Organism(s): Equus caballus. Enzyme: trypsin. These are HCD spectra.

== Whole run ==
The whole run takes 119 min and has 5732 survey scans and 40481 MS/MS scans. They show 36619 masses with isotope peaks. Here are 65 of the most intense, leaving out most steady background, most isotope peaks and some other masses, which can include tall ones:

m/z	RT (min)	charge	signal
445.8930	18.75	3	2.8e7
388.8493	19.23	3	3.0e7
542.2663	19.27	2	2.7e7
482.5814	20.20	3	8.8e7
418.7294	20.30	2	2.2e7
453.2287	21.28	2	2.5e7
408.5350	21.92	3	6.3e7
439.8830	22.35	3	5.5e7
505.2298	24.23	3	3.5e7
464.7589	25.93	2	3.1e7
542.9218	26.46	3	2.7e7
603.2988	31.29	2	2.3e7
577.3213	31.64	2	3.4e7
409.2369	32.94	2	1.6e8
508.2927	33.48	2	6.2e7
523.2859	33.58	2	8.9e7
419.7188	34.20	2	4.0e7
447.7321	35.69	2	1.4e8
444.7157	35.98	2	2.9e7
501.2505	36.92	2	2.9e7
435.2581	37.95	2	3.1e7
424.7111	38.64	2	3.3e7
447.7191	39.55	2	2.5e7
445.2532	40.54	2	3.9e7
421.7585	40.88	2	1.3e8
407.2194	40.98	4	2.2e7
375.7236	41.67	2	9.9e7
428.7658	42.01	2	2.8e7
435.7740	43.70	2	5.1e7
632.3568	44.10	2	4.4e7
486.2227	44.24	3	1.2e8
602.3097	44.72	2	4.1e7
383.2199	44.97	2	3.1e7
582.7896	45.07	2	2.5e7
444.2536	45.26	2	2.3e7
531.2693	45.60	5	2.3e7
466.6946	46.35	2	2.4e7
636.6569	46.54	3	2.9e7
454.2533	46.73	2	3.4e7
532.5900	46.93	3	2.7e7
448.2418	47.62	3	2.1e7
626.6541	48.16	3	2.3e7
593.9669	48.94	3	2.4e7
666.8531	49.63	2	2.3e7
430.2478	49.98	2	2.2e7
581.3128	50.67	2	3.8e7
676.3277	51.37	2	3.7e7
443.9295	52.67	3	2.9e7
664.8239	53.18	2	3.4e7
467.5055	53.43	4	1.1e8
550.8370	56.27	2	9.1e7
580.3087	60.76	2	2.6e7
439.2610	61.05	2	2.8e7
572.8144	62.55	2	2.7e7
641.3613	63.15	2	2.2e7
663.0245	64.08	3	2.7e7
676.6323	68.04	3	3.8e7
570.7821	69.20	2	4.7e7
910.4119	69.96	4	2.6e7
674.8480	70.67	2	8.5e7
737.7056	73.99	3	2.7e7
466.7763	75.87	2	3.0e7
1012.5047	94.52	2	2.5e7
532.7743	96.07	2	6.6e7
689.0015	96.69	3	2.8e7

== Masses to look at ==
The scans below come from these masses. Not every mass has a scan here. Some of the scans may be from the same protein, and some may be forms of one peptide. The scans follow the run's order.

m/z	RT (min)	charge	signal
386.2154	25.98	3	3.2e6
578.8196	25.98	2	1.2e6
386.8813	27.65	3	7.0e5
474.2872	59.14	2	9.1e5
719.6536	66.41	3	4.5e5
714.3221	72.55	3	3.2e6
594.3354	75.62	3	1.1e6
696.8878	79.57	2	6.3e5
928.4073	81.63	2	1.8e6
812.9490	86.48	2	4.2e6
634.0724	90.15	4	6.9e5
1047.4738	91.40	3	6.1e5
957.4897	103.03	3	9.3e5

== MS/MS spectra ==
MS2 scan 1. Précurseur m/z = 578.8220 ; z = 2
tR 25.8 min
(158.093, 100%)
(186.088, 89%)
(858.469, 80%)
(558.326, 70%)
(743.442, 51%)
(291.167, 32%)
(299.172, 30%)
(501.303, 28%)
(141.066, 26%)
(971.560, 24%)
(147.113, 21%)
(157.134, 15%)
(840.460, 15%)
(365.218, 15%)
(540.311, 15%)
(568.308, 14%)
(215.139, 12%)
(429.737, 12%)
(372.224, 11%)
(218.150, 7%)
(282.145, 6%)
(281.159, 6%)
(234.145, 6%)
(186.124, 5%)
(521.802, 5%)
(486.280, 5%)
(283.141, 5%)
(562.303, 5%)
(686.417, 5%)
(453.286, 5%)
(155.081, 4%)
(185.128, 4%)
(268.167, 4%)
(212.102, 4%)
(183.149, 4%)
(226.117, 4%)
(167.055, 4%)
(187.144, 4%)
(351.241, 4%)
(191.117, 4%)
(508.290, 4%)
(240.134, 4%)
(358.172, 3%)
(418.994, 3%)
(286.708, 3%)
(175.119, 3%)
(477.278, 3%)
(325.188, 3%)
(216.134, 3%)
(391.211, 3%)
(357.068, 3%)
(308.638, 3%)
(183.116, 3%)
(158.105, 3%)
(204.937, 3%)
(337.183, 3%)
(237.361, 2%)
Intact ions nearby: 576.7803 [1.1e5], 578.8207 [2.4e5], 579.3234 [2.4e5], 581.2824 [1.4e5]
First choice: NAIDGKGPIGSK [99%]
From: ATP synthase subunit alpha (ATP5F1A, F6XUJ2)
Assigned peaks: 147.113 y1, 155.081 int GP, 157.134 int AI-CO, 158.093 a2, 185.128 int AI, 186.088 b2, 186.124 int GK, 216.134 y2-H2O, 234.145 y2, 268.167 int GPI, 281.159 b3-H2O, 282.145 b3-NH3, 291.167 y3, 299.172 b3, 325.188 int GPIG, 358.172 int DGKG, 372.224 y8^2, 429.737 y9^2, 477.278 y10-H2O^2, 486.280 y10^2, 501.303 y5, 521.802 y11^2, 540.311 y6-H2O, 558.326 y6, 686.417 y7, 743.442 y8, 840.460 y9-H2O, 858.469 y9, 971.560 y10

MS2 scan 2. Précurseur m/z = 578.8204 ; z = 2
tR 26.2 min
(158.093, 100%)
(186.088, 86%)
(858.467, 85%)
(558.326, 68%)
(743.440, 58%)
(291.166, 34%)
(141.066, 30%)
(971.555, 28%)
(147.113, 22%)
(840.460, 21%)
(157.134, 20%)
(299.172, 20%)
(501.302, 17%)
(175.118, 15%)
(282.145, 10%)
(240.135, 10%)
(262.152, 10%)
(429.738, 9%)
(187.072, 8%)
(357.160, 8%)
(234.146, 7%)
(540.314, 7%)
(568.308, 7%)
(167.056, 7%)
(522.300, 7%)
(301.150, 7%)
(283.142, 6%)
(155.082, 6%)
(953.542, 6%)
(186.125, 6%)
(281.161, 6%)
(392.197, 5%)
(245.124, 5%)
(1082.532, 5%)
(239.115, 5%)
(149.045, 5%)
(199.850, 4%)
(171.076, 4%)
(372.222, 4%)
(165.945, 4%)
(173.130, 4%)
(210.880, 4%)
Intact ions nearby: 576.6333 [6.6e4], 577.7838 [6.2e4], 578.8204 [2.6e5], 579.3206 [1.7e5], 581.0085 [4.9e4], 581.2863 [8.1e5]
Same precursor as scan 1 and at about the same time. Recurring here: that scan's y3, y5, y6, y8, y8^2, y9, y9^2 and y10.
First choice: NAIDGKGPIGSK [99%]
From: ATP synthase subunit alpha (ATP5F1A, F6XUJ2)
Assigned peaks: 147.113 y1, 155.082 int GP, 158.093 a2, 186.088 b2, 186.125 int GK, 234.146 y2, 281.161 b3-H2O, 282.145 b3-NH3, 291.166 y3, 299.172 b3, 301.150 int DGK, 372.222 y8^2, 429.738 y9^2, 501.302 y5, 540.314 y6-H2O, 558.326 y6, 743.440 y8, 840.460 y9-H2O, 858.467 y9, 953.542 y10-H2O, 971.555 y10

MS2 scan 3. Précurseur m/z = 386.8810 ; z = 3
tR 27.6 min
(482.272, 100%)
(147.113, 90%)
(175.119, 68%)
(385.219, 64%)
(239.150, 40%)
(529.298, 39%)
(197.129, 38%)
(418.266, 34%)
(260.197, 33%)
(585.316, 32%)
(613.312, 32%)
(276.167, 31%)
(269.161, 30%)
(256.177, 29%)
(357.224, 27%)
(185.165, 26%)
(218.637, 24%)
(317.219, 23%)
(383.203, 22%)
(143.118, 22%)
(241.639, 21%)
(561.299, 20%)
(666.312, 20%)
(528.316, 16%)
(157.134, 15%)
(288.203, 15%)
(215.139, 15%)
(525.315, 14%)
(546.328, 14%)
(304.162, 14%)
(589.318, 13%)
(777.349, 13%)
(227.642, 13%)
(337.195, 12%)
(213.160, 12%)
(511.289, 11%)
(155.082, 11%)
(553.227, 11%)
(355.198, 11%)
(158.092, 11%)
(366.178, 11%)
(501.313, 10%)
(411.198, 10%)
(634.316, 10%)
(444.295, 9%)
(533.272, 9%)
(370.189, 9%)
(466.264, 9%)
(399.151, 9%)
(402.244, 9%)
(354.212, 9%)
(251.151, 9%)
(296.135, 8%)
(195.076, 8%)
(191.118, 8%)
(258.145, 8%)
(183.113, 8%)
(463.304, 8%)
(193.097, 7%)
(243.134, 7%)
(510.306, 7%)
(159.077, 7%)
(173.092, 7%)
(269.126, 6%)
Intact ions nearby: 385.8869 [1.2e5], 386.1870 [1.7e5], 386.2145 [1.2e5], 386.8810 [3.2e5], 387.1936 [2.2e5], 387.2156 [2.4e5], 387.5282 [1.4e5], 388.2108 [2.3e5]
First choice: VREPMQTGIK [99%]
From: ATP synthase subunit alpha (ATP5F1A, F6XUJ2)
Assigned peaks: 147.113 y1, 159.077 int TG, 239.150 b2-NH3, 241.639 b4^2, 256.177 b2, 260.197 y2, 317.219 y3, 357.224 a3, 383.203 int REP, 385.219 b3, 418.266 y4, 482.272 b4, 528.316 y5-H2O, 529.298 y5-NH3, 546.328 y5, 585.316 a5, 613.312 b5

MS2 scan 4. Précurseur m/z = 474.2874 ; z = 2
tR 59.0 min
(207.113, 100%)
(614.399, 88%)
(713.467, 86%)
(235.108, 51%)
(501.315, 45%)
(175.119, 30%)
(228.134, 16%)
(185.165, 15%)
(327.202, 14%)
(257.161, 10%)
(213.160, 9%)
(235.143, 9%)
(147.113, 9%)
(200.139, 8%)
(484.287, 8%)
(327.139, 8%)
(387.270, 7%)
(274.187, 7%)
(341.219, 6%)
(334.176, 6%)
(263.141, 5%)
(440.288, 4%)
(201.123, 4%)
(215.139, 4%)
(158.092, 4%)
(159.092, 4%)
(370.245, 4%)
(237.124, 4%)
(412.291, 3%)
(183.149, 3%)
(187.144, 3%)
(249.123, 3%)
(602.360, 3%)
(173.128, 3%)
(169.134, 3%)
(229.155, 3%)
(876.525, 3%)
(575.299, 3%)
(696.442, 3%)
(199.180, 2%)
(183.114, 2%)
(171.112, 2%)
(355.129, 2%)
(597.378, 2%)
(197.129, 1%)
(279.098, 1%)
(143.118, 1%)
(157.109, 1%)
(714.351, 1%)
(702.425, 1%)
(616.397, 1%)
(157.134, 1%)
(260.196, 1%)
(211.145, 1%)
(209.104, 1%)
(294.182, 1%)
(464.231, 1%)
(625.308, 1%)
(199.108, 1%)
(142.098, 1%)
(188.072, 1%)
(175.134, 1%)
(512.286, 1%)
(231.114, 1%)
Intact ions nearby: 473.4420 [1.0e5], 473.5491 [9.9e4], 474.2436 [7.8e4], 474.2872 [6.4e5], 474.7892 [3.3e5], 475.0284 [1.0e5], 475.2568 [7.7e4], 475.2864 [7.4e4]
First choice: AYVLNIVR [99%]
From: Sodium/potassium-transporting ATPase subunit beta (ATP1B1, F6PN44)
Assigned peaks: 157.109 y1-H2O, 158.092 y1-NH3, 175.119 y1, 185.165 int VL-CO, 200.139 int LN-CO, 207.113 a2, 213.160 int VL, 228.134 int LN, 235.108 b2, 235.143 int YV-CO, 257.161 y2-NH3, 263.141 int YV, 274.187 y2, 327.202 int VLN, 334.176 b3, 341.219 int LNI, 370.245 y3-NH3, 387.270 y3, 440.288 int VLNI, 484.287 y4-NH3, 501.315 y4, 597.378 y5-NH3, 614.399 y5, 696.442 y6-NH3, 713.467 y6, 876.525 y7

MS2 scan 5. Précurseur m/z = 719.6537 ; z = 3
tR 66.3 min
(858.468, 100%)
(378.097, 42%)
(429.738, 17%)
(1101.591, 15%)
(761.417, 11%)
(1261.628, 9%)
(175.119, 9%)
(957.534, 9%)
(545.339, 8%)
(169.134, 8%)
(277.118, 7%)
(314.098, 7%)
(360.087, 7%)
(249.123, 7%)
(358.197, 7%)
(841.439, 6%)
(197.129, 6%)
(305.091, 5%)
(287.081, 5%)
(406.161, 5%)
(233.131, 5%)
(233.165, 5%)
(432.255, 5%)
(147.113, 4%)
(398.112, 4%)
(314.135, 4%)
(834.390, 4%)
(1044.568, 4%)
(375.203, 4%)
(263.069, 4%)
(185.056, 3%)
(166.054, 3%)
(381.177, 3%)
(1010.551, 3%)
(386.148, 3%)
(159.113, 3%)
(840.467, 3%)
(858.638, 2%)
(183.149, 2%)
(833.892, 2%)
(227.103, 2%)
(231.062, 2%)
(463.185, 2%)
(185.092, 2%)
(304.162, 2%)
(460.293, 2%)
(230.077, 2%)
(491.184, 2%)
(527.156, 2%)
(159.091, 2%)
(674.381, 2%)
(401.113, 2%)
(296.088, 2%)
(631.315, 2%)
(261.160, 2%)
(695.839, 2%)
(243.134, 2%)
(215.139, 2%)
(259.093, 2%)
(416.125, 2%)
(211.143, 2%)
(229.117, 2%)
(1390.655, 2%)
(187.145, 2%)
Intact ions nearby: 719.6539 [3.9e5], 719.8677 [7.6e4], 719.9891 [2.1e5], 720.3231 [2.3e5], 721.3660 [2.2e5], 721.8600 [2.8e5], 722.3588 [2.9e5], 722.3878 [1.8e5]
First choice: DDM(ox)IFEEC(cam)GSVPSELKER [99%]
From: Sodium/potassium-transporting ATPase subunit beta (ATP1B1, F6PN44)
Assigned peaks: 169.134 int VP-CO, 175.119 y1, 185.092 int PS, 197.129 int VP, 215.139 int EL-CO, 231.062 b2, 233.165 int IF-CO, 243.134 int EL, 249.123 int FE-CO, 259.093 int EE, 261.160 int IF, 263.069 int DM(ox), 277.118 int FE, 287.081 int C(cam)GS-H2O, 304.162 y2, 305.091 int C(cam)GS, 314.098 b3-CH4SO, 314.135 int PSE, 360.087 b3-H2O, 378.097 b3, 406.161 int FEE, 429.738 y7^2, 432.255 y3, 463.185 a4, 491.184 b4, 545.339 y4, 631.315 y11^2, 674.381 y5, 695.839 y12^2, 761.417 y6, 833.892 y14^2, 834.390 y14^2 M+1, 840.467 y7-H2O, 841.439 y7-NH3, 858.468 y7, 957.534 y8, 1044.568 y9, 1101.591 y10, 1261.628 y11, 1390.655 y12

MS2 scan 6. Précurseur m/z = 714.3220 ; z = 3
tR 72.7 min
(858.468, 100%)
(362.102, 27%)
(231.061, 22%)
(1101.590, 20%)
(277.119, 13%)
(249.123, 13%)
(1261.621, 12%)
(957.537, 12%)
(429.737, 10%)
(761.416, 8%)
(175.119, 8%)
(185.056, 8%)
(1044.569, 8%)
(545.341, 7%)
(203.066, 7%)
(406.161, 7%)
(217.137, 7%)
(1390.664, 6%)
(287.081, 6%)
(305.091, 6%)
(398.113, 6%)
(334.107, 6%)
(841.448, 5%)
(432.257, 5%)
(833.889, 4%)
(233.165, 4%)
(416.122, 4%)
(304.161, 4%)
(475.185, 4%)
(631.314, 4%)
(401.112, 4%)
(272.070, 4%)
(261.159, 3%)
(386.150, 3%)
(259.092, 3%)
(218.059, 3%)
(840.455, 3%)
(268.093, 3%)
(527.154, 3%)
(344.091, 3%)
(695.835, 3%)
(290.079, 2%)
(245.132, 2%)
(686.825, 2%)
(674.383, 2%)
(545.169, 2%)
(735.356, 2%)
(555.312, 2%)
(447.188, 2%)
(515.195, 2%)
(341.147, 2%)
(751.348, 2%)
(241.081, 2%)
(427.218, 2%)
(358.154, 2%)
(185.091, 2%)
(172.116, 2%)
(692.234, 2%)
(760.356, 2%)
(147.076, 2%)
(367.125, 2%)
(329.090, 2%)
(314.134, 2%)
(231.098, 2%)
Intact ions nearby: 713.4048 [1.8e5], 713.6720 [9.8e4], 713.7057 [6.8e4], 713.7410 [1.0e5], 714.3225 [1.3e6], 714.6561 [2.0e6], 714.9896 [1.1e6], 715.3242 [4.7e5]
Relative to scan 5, the neutral mass is about 16.00 Da lighter. The peaks in common include scan 5's y8, y9, y10, y11, y11^2, y12, y12^2 and y14^2. Moved by the same mass: scan 5's b3 to 362.102, b4 to 475.185.
First choice: DDMIFEEC(cam)GSVPSELKER [99%]
From: Sodium/potassium-transporting ATPase subunit beta (ATP1B1, F6PN44)
Assigned peaks: 175.119 y1, 185.091 int PS, 203.066 a2, 217.137 int MI-CO, 218.059 int C(cam)G, 231.061 b2, 231.098 int EE-CO, 233.165 int IF-CO, 241.081 int EE-H2O, 245.132 int MI, 249.123 int FE-CO, 259.092 int EE, 261.159 int IF, 272.070 int EC(cam)-H2O, 277.119 int FE, 287.081 int C(cam)GS-H2O, 290.079 int EC(cam), 304.161 y2, 305.091 int C(cam)GS, 314.134 int PSE, 334.107 a3, 344.091 b3-H2O, 362.102 b3, 406.161 int FEE, 427.218 int PSEL, 429.737 y7^2, 432.257 y3, 447.188 a4, 475.185 b4, 545.341 y4, 555.312 int PSELK, 631.314 y11^2, 674.383 y5, 686.825 y12-H2O^2, 695.835 y12^2, 751.348 y13-H2O^2, 760.356 y13^2, 761.416 y6, 833.889 y14^2, 840.455 y7-H2O, 841.448 y7-NH3, 858.468 y7, 957.537 y8, 1044.569 y9, 1101.590 y10, 1261.621 y11, 1390.664 y12

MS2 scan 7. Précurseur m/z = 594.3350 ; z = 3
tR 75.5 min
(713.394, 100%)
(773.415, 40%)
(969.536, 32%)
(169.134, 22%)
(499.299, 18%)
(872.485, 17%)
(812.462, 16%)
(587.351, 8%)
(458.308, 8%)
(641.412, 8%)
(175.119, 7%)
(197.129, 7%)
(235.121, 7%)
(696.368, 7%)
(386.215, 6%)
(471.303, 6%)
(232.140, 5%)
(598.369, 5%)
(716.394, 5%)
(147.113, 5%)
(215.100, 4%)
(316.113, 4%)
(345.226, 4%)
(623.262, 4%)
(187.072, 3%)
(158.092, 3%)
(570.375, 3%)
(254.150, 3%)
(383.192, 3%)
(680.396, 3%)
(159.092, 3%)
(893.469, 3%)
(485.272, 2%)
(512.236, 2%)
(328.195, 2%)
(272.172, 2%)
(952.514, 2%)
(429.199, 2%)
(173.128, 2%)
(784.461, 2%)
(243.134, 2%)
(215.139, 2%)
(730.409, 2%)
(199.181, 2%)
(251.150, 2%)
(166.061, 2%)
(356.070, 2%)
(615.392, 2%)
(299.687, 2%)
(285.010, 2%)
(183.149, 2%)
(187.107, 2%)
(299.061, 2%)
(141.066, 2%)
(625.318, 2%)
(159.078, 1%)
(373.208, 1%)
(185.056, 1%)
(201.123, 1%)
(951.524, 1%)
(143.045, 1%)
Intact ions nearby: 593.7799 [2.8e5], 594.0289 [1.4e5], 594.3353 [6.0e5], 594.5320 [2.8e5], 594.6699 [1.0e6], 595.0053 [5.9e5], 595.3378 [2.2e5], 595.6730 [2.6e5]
First choice: RTGAIVDVPVGEELLGR [99%]
From: ATP synthase subunit alpha (ATP5F1A, F6XUJ2)
Assigned peaks: 141.066 int TG-H2O, 158.092 b3^2, 159.078 int TG, 169.134 int VP-CO, 175.119 y1, 187.072 int GE, 197.129 int VP, 215.139 int EL-CO, 232.140 y2, 243.134 int EL, 254.150 int PVG, 299.687 b6^2, 316.113 int GEE, 328.195 y3-NH3, 345.226 y3, 383.192 int PVGE, 386.215 b4, 429.199 int GEEL, 458.308 y4, 471.303 a5, 485.272 y9^2, 499.299 b5, 512.236 int PVGEE, 570.375 a6, 587.351 y5, 598.369 b6, 625.318 int PVGEEL, 696.368 b7-NH3, 713.394 b7, 716.394 y6, 773.415 y7, 812.462 b8, 872.485 y8, 951.524 y9-H2O, 952.514 y9-NH3, 969.536 y9

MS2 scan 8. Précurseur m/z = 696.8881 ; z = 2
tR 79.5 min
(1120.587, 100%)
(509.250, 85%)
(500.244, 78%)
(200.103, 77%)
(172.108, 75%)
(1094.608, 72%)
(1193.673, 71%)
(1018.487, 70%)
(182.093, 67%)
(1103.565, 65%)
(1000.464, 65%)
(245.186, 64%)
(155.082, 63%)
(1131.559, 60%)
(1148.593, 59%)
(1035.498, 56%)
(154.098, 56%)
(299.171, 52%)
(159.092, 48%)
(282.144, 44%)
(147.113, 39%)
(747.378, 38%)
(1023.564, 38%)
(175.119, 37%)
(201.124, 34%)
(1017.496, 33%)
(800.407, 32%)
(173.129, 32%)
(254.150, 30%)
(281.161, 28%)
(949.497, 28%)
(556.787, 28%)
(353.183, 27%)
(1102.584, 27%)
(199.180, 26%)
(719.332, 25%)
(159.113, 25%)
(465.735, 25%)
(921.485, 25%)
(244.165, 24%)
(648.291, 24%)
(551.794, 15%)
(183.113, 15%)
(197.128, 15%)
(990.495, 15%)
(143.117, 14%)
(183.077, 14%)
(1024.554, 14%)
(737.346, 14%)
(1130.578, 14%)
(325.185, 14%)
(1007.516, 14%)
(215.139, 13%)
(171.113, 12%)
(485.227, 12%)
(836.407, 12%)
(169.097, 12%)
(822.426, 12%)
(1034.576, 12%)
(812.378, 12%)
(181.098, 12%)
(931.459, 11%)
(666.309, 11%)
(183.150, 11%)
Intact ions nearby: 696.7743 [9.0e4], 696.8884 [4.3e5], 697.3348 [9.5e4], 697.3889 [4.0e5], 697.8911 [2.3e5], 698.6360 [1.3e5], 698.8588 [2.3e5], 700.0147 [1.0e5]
First choice: QAVAYRQMSLLL [90%]
From: ATP synthase subunit alpha (ATP5F1A, F6XUJ2)
Assigned peaks: 143.117 int AV-CO, 171.113 int AV, 172.108 a2, 173.129 int SL-CO, 182.093 b2-H2O, 183.077 b2-NH3, 183.113 int SL-H2O, 200.103 b2, 201.124 int SL, 245.186 y2, 281.161 b3-H2O, 282.144 b3-NH3, 299.171 b3, 353.183 b4-NH3, 465.735 b8-H2O^2, 509.250 b9-H2O^2, 800.407 b7-NH3, 931.459 b8-NH3, 1007.516 a9, 1017.496 b9-H2O, 1018.487 b9-NH3, 1023.564 y8, 1035.498 b9, 1094.608 y9, 1120.587 a10, 1130.578 b10-H2O, 1131.559 b10-NH3, 1148.593 b10, 1193.673 y10

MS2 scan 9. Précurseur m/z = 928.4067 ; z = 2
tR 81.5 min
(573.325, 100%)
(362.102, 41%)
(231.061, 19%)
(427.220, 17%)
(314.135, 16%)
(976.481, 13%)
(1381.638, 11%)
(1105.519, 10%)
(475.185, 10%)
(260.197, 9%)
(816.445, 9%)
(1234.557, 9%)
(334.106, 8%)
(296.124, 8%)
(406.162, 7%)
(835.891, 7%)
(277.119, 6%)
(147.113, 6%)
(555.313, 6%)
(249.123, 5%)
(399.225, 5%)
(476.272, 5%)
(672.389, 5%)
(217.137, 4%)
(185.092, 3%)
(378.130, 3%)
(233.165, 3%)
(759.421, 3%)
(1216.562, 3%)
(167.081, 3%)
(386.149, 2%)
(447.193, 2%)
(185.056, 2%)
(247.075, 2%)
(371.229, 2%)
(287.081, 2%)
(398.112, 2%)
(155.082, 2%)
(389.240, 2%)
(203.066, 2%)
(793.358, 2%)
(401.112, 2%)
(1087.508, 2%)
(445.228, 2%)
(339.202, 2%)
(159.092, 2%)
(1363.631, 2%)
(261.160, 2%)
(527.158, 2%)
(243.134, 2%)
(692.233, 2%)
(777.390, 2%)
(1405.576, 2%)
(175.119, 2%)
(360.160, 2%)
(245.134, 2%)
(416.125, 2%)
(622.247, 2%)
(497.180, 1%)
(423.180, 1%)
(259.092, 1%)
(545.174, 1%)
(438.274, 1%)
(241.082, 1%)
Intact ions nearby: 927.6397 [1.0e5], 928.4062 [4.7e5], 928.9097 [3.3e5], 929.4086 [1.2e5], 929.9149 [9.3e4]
Relative to scan 6, this peptide measures about 285.15 Da lighter. Shared peaks include scan 6's b2, b3 and b4. Shifted by that mass: scan 6's y3 to 147.113 (y1 here), y4 to 260.197 (y2 here), y5 to 389.240 (y3 here), y6 to 476.272 (y4 here), y7 to 573.325 (y5 here).
First choice: DDMIFEEC(cam)GSVPSELK [99%]
From: Sodium/potassium-transporting ATPase subunit beta (ATP1B1, F6PN44)
Assigned peaks: 147.113 y1, 167.081 int PS-H2O, 185.092 int PS, 203.066 a2, 217.137 int MI-CO, 231.061 b2, 233.165 int IF-CO, 241.082 int EE-H2O, 243.134 int EL, 245.134 int MI, 247.075 int DM, 249.123 int FE-CO, 259.092 int EE, 260.197 y2, 261.160 int IF, 277.119 int FE, 296.124 int PSE-H2O, 314.135 int PSE, 334.106 a3, 360.160 int DMI, 362.102 b3, 371.229 y3-H2O, 389.240 y3, 406.162 int FEE, 427.220 int PSEL, 447.193 a4, 475.185 b4, 476.272 y4, 555.313 y5-H2O, 573.325 y5, 622.247 b5, 672.389 y6, 759.421 y7, 816.445 y8, 976.481 y9, 1087.508 y10-H2O, 1105.519 y10, 1216.562 y11-H2O, 1234.557 y11, 1363.631 y12-H2O, 1381.638 y12

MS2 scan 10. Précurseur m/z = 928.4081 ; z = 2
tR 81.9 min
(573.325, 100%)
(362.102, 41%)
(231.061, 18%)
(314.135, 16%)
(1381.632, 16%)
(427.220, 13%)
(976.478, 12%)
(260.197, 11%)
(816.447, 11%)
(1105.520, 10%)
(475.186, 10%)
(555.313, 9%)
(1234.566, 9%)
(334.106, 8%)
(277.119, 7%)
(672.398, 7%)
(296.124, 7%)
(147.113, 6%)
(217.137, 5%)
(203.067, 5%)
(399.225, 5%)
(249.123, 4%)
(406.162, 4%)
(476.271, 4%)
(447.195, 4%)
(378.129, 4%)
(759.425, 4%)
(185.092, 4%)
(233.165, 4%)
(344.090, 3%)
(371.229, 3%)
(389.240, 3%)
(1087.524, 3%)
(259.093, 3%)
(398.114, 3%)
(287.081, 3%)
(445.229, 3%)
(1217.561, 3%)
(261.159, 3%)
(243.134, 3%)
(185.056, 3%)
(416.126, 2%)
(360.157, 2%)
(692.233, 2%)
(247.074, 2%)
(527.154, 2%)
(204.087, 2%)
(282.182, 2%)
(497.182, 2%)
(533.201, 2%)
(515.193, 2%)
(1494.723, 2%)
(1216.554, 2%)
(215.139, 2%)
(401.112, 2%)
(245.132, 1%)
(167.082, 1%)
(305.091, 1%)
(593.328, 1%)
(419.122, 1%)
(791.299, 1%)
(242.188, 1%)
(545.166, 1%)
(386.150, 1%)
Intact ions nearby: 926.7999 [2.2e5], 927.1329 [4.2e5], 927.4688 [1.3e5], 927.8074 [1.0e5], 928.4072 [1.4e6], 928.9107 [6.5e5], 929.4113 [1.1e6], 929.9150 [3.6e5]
The same precursor as scan 9 and at about the same time. Recurring here: scan 9's y5, y6, y7, y8, y9, y10, y11 and y12.
First choice: DDMIFEEC(cam)GSVPSELK [99%]
From: Sodium/potassium-transporting ATPase subunit beta (ATP1B1, F6PN44)
Assigned peaks: 147.113 y1, 167.082 int PS-H2O, 185.092 int PS, 203.067 a2, 215.139 int EL-CO, 217.137 int MI-CO, 231.061 b2, 233.165 int IF-CO, 242.188 y2-H2O, 243.134 int EL, 245.132 int MI, 247.074 int DM, 249.123 int FE-CO, 259.093 int EE, 260.197 y2, 261.159 int IF, 277.119 int FE, 287.081 int C(cam)GS-H2O, 296.124 int PSE-H2O, 305.091 int C(cam)GS, 314.135 int PSE, 334.106 a3, 344.090 b3-H2O, 360.157 int DMI, 362.102 b3, 371.229 y3-H2O, 389.240 y3, 401.112 int EEC(cam)-H2O, 406.162 int FEE, 419.122 int EEC(cam), 427.220 int PSEL, 447.195 a4, 475.186 b4, 476.271 y4, 555.313 y5-H2O, 573.325 y5, 672.398 y6, 759.425 y7, 816.447 y8, 976.478 y9, 1105.520 y10, 1216.554 y11-H2O, 1217.561 y11-H2O M+1, 1234.566 y11, 1381.632 y12, 1494.723 y13

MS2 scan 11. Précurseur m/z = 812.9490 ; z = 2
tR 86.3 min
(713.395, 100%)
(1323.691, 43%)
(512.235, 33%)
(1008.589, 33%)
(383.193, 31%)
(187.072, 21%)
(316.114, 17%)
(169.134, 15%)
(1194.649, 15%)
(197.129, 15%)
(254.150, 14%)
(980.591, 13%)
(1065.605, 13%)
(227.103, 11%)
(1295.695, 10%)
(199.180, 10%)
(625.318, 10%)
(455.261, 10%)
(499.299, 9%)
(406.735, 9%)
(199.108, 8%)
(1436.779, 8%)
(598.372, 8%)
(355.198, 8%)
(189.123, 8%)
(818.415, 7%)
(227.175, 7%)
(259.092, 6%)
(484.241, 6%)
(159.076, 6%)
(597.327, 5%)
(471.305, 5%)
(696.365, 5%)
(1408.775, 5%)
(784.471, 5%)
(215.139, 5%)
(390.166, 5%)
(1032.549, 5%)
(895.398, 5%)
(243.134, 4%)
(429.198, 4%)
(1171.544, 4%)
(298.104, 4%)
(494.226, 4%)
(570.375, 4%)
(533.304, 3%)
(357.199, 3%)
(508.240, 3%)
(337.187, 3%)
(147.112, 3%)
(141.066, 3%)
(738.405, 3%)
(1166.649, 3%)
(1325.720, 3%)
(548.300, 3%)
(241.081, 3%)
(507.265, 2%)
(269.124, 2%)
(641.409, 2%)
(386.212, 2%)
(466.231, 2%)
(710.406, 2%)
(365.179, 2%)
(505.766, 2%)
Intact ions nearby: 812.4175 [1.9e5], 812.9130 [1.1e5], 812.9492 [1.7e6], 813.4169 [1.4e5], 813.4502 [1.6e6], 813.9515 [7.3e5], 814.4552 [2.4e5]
Compared with scan 7, the neutral mass is about 156.10 Da lighter. Shared peaks include that scan's b4, b5, b6 and b7. Shifted by that mass: scan 7's y3 to 189.123 (y2 here).
First choice: RTGAIVDVPVGEELLG [99%]
From: ATP synthase subunit alpha (ATP5F1A, F6XUJ2)
Assigned peaks: 141.066 int TG-H2O, 159.076 int TG, 169.134 int VP-CO, 187.072 int GE, 189.123 y2, 197.129 int VP, 199.180 int LL-CO, 215.139 int EL-CO, 227.175 int LL, 241.081 int EE-H2O, 243.134 int EL, 254.150 int PVG, 259.092 int EE, 298.104 int GEE-H2O, 316.114 int GEE, 383.193 int PVGE, 386.212 b4, 406.735 b8^2, 429.198 int GEEL, 455.261 b9^2, 471.305 a5, 499.299 b5, 512.235 int PVGEE, 533.304 b11^2, 570.375 a6, 598.372 b6, 625.318 int PVGEEL, 696.365 b7-NH3, 713.395 b7, 980.591 a10, 1008.589 b10, 1065.605 b11, 1166.649 a12, 1194.649 b12, 1295.695 a13, 1323.691 b13, 1408.775 a14, 1436.779 b14

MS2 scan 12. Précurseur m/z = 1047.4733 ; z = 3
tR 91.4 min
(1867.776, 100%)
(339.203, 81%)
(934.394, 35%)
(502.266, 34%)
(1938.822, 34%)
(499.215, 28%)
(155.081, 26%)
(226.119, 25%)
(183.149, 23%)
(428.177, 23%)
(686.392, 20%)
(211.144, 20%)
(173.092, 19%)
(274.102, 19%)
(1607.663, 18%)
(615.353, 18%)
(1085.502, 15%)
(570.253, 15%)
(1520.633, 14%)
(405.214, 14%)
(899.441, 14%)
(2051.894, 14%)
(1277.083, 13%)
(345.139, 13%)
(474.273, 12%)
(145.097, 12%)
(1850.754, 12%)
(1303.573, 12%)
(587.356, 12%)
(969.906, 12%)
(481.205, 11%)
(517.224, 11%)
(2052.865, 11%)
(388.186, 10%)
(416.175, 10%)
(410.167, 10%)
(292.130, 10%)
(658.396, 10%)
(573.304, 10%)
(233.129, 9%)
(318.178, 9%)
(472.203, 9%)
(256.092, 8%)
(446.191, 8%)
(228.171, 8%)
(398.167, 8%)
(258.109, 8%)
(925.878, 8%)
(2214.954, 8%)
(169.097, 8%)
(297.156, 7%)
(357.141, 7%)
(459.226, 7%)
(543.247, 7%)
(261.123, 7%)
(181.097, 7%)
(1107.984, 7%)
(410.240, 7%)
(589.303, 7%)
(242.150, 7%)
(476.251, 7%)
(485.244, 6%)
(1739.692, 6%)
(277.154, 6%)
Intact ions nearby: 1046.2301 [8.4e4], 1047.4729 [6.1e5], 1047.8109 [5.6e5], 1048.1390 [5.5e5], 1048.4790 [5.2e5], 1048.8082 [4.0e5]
First choice: ATASDAAPLQYLAPYSGC(cam)SMGEYFRDNGK [99%]
From: ATP synthase subunit alpha (ATP5F1A, F6XUJ2)
Assigned peaks: 145.097 a2, 155.081 b2-H2O, 169.097 int AP, 173.092 b2, 183.149 int PL-CO, 211.144 int PL, 226.119 b3-H2O, 233.129 int PY-CO, 242.150 int LQ, 256.092 int ASD-H2O, 258.109 int DAA, 261.123 int PY, 274.102 int ASD, 277.154 int YL, 292.130 int QY, 318.178 y3, 339.203 int PLQ, 345.139 int ASDA, 405.214 int LQY, 410.240 int APLQ, 416.175 y4-NH3, 428.177 b5-H2O, 446.191 b5, 476.251 int QYLA, 499.215 b6-H2O, 502.266 int PLQY, 517.224 b6, 543.247 y9^2, 570.253 b7-H2O, 589.303 y5, 615.353 int PLQYL, 686.392 int PLQYLA, 899.441 y7, 925.878 y16-NH3^2, 934.394 y16^2, 969.906 y17^2, 1085.502 y9, 1107.984 y19^2, 1277.083 y22^2, 1303.573 y11, 1520.633 y13, 1607.663 y14, 1850.754 y16-NH3, 1867.776 y16, 1938.822 y17, 2051.894 y18, 2214.954 y19

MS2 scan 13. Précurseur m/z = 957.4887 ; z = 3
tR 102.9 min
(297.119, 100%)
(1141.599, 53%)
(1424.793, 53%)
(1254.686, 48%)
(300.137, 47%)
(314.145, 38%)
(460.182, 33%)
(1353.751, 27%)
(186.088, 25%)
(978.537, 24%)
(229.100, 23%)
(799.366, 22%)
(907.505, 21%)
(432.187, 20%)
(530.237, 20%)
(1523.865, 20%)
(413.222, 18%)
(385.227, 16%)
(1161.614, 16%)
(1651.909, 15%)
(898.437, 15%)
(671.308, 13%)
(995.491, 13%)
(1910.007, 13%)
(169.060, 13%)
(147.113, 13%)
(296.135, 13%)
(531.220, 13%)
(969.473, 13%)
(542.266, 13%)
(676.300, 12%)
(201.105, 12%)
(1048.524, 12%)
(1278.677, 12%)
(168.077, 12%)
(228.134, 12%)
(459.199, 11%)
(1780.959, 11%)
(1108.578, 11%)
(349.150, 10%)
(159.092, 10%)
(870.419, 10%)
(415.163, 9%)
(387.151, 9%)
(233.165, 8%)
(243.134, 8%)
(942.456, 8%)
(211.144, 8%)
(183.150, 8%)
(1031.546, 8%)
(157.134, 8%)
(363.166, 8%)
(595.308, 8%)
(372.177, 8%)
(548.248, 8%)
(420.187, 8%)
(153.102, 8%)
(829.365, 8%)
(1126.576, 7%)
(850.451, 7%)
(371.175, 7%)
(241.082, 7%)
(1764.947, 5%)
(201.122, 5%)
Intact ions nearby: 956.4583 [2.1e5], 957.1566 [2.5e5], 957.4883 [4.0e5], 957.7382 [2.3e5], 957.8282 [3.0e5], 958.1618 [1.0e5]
First choice: QGQYAPMAIEEQVAVIYAGVRGYLDK with an M+1 precursor [99%]
From: ATP synthase subunit alpha (ATP5F1A, F6XUJ2)
Assigned peaks: 147.113 y1, 168.077 b2-H2O, 169.060 b2-NH3, 186.088 b2, 201.105 int PM-CO, 228.134 int QV, 229.100 int PM, 243.134 int IE, 296.135 b3-H2O, 297.119 b3-NH3, 300.137 int APM, 314.145 b3, 349.150 int GQY, 363.166 int QYA, 371.175 int APMA, 372.177 int IEE, 387.151 int EEQ, 413.222 int PMAI, 420.187 int GQYA, 459.199 b4-H2O, 460.182 b4-NH3, 530.237 b5-H2O, 531.220 b5-NH3, 542.266 int PMAIE, 548.248 b5, 595.308 y5, 671.308 int PMAIEE, 829.365 b8-H2O, 907.505 y8, 942.456 b9-H2O, 978.537 y9, 1141.599 y10, 1161.614 y21^2, 1254.686 y11, 1353.751 y12, 1424.793 y13, 1523.865 y14, 1651.909 y15, 1780.959 y16, 1910.007 y17

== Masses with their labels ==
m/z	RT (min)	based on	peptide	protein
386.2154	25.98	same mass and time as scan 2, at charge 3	NAIDGKGPIGSK	ATP5F1A
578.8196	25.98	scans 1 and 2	NAIDGKGPIGSK	ATP5F1A
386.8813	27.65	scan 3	VREPMQTGIK	ATP5F1A
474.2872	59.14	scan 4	AYVLNIVR	ATP1B1
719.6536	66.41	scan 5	DDM(ox)IFEEC(cam)GSVPSELKER	ATP1B1
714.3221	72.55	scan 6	DDMIFEEC(cam)GSVPSELKER	ATP1B1
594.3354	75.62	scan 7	RTGAIVDVPVGEELLGR	ATP5F1A
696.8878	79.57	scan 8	QAVAYRQMSLLL	ATP5F1A
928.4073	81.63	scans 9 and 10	DDMIFEEC(cam)GSVPSELK	ATP1B1
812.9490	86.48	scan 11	RTGAIVDVPVGEELLG	ATP5F1A
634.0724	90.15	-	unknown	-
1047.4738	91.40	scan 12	ATASDAAPLQYLAPYSGC(cam)SMGEYFRDNGK	ATP5F1A
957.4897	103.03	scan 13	QGQYAPMAIEEQVAVIYAGVRGYLDK with an M+1 precursor	ATP5F1A

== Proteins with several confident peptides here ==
- Scans 1, 2, 3, 7, 8, 11, 12 and 13: 7 peptides of ATP synthase subunit alpha (ATP5F1A, F6XUJ2). These scans cover residues 133-149, 156-167, 185-194, 277-305, 317-328 and 473-498 of its 553 residues.
- Scans 4, 5, 6, 9 and 10: 3 peptides of Sodium/potassium-transporting ATPase subunit beta (ATP1B1, F6PN44). These scans cover residues 100-107 and 119-136 of its 303 residues.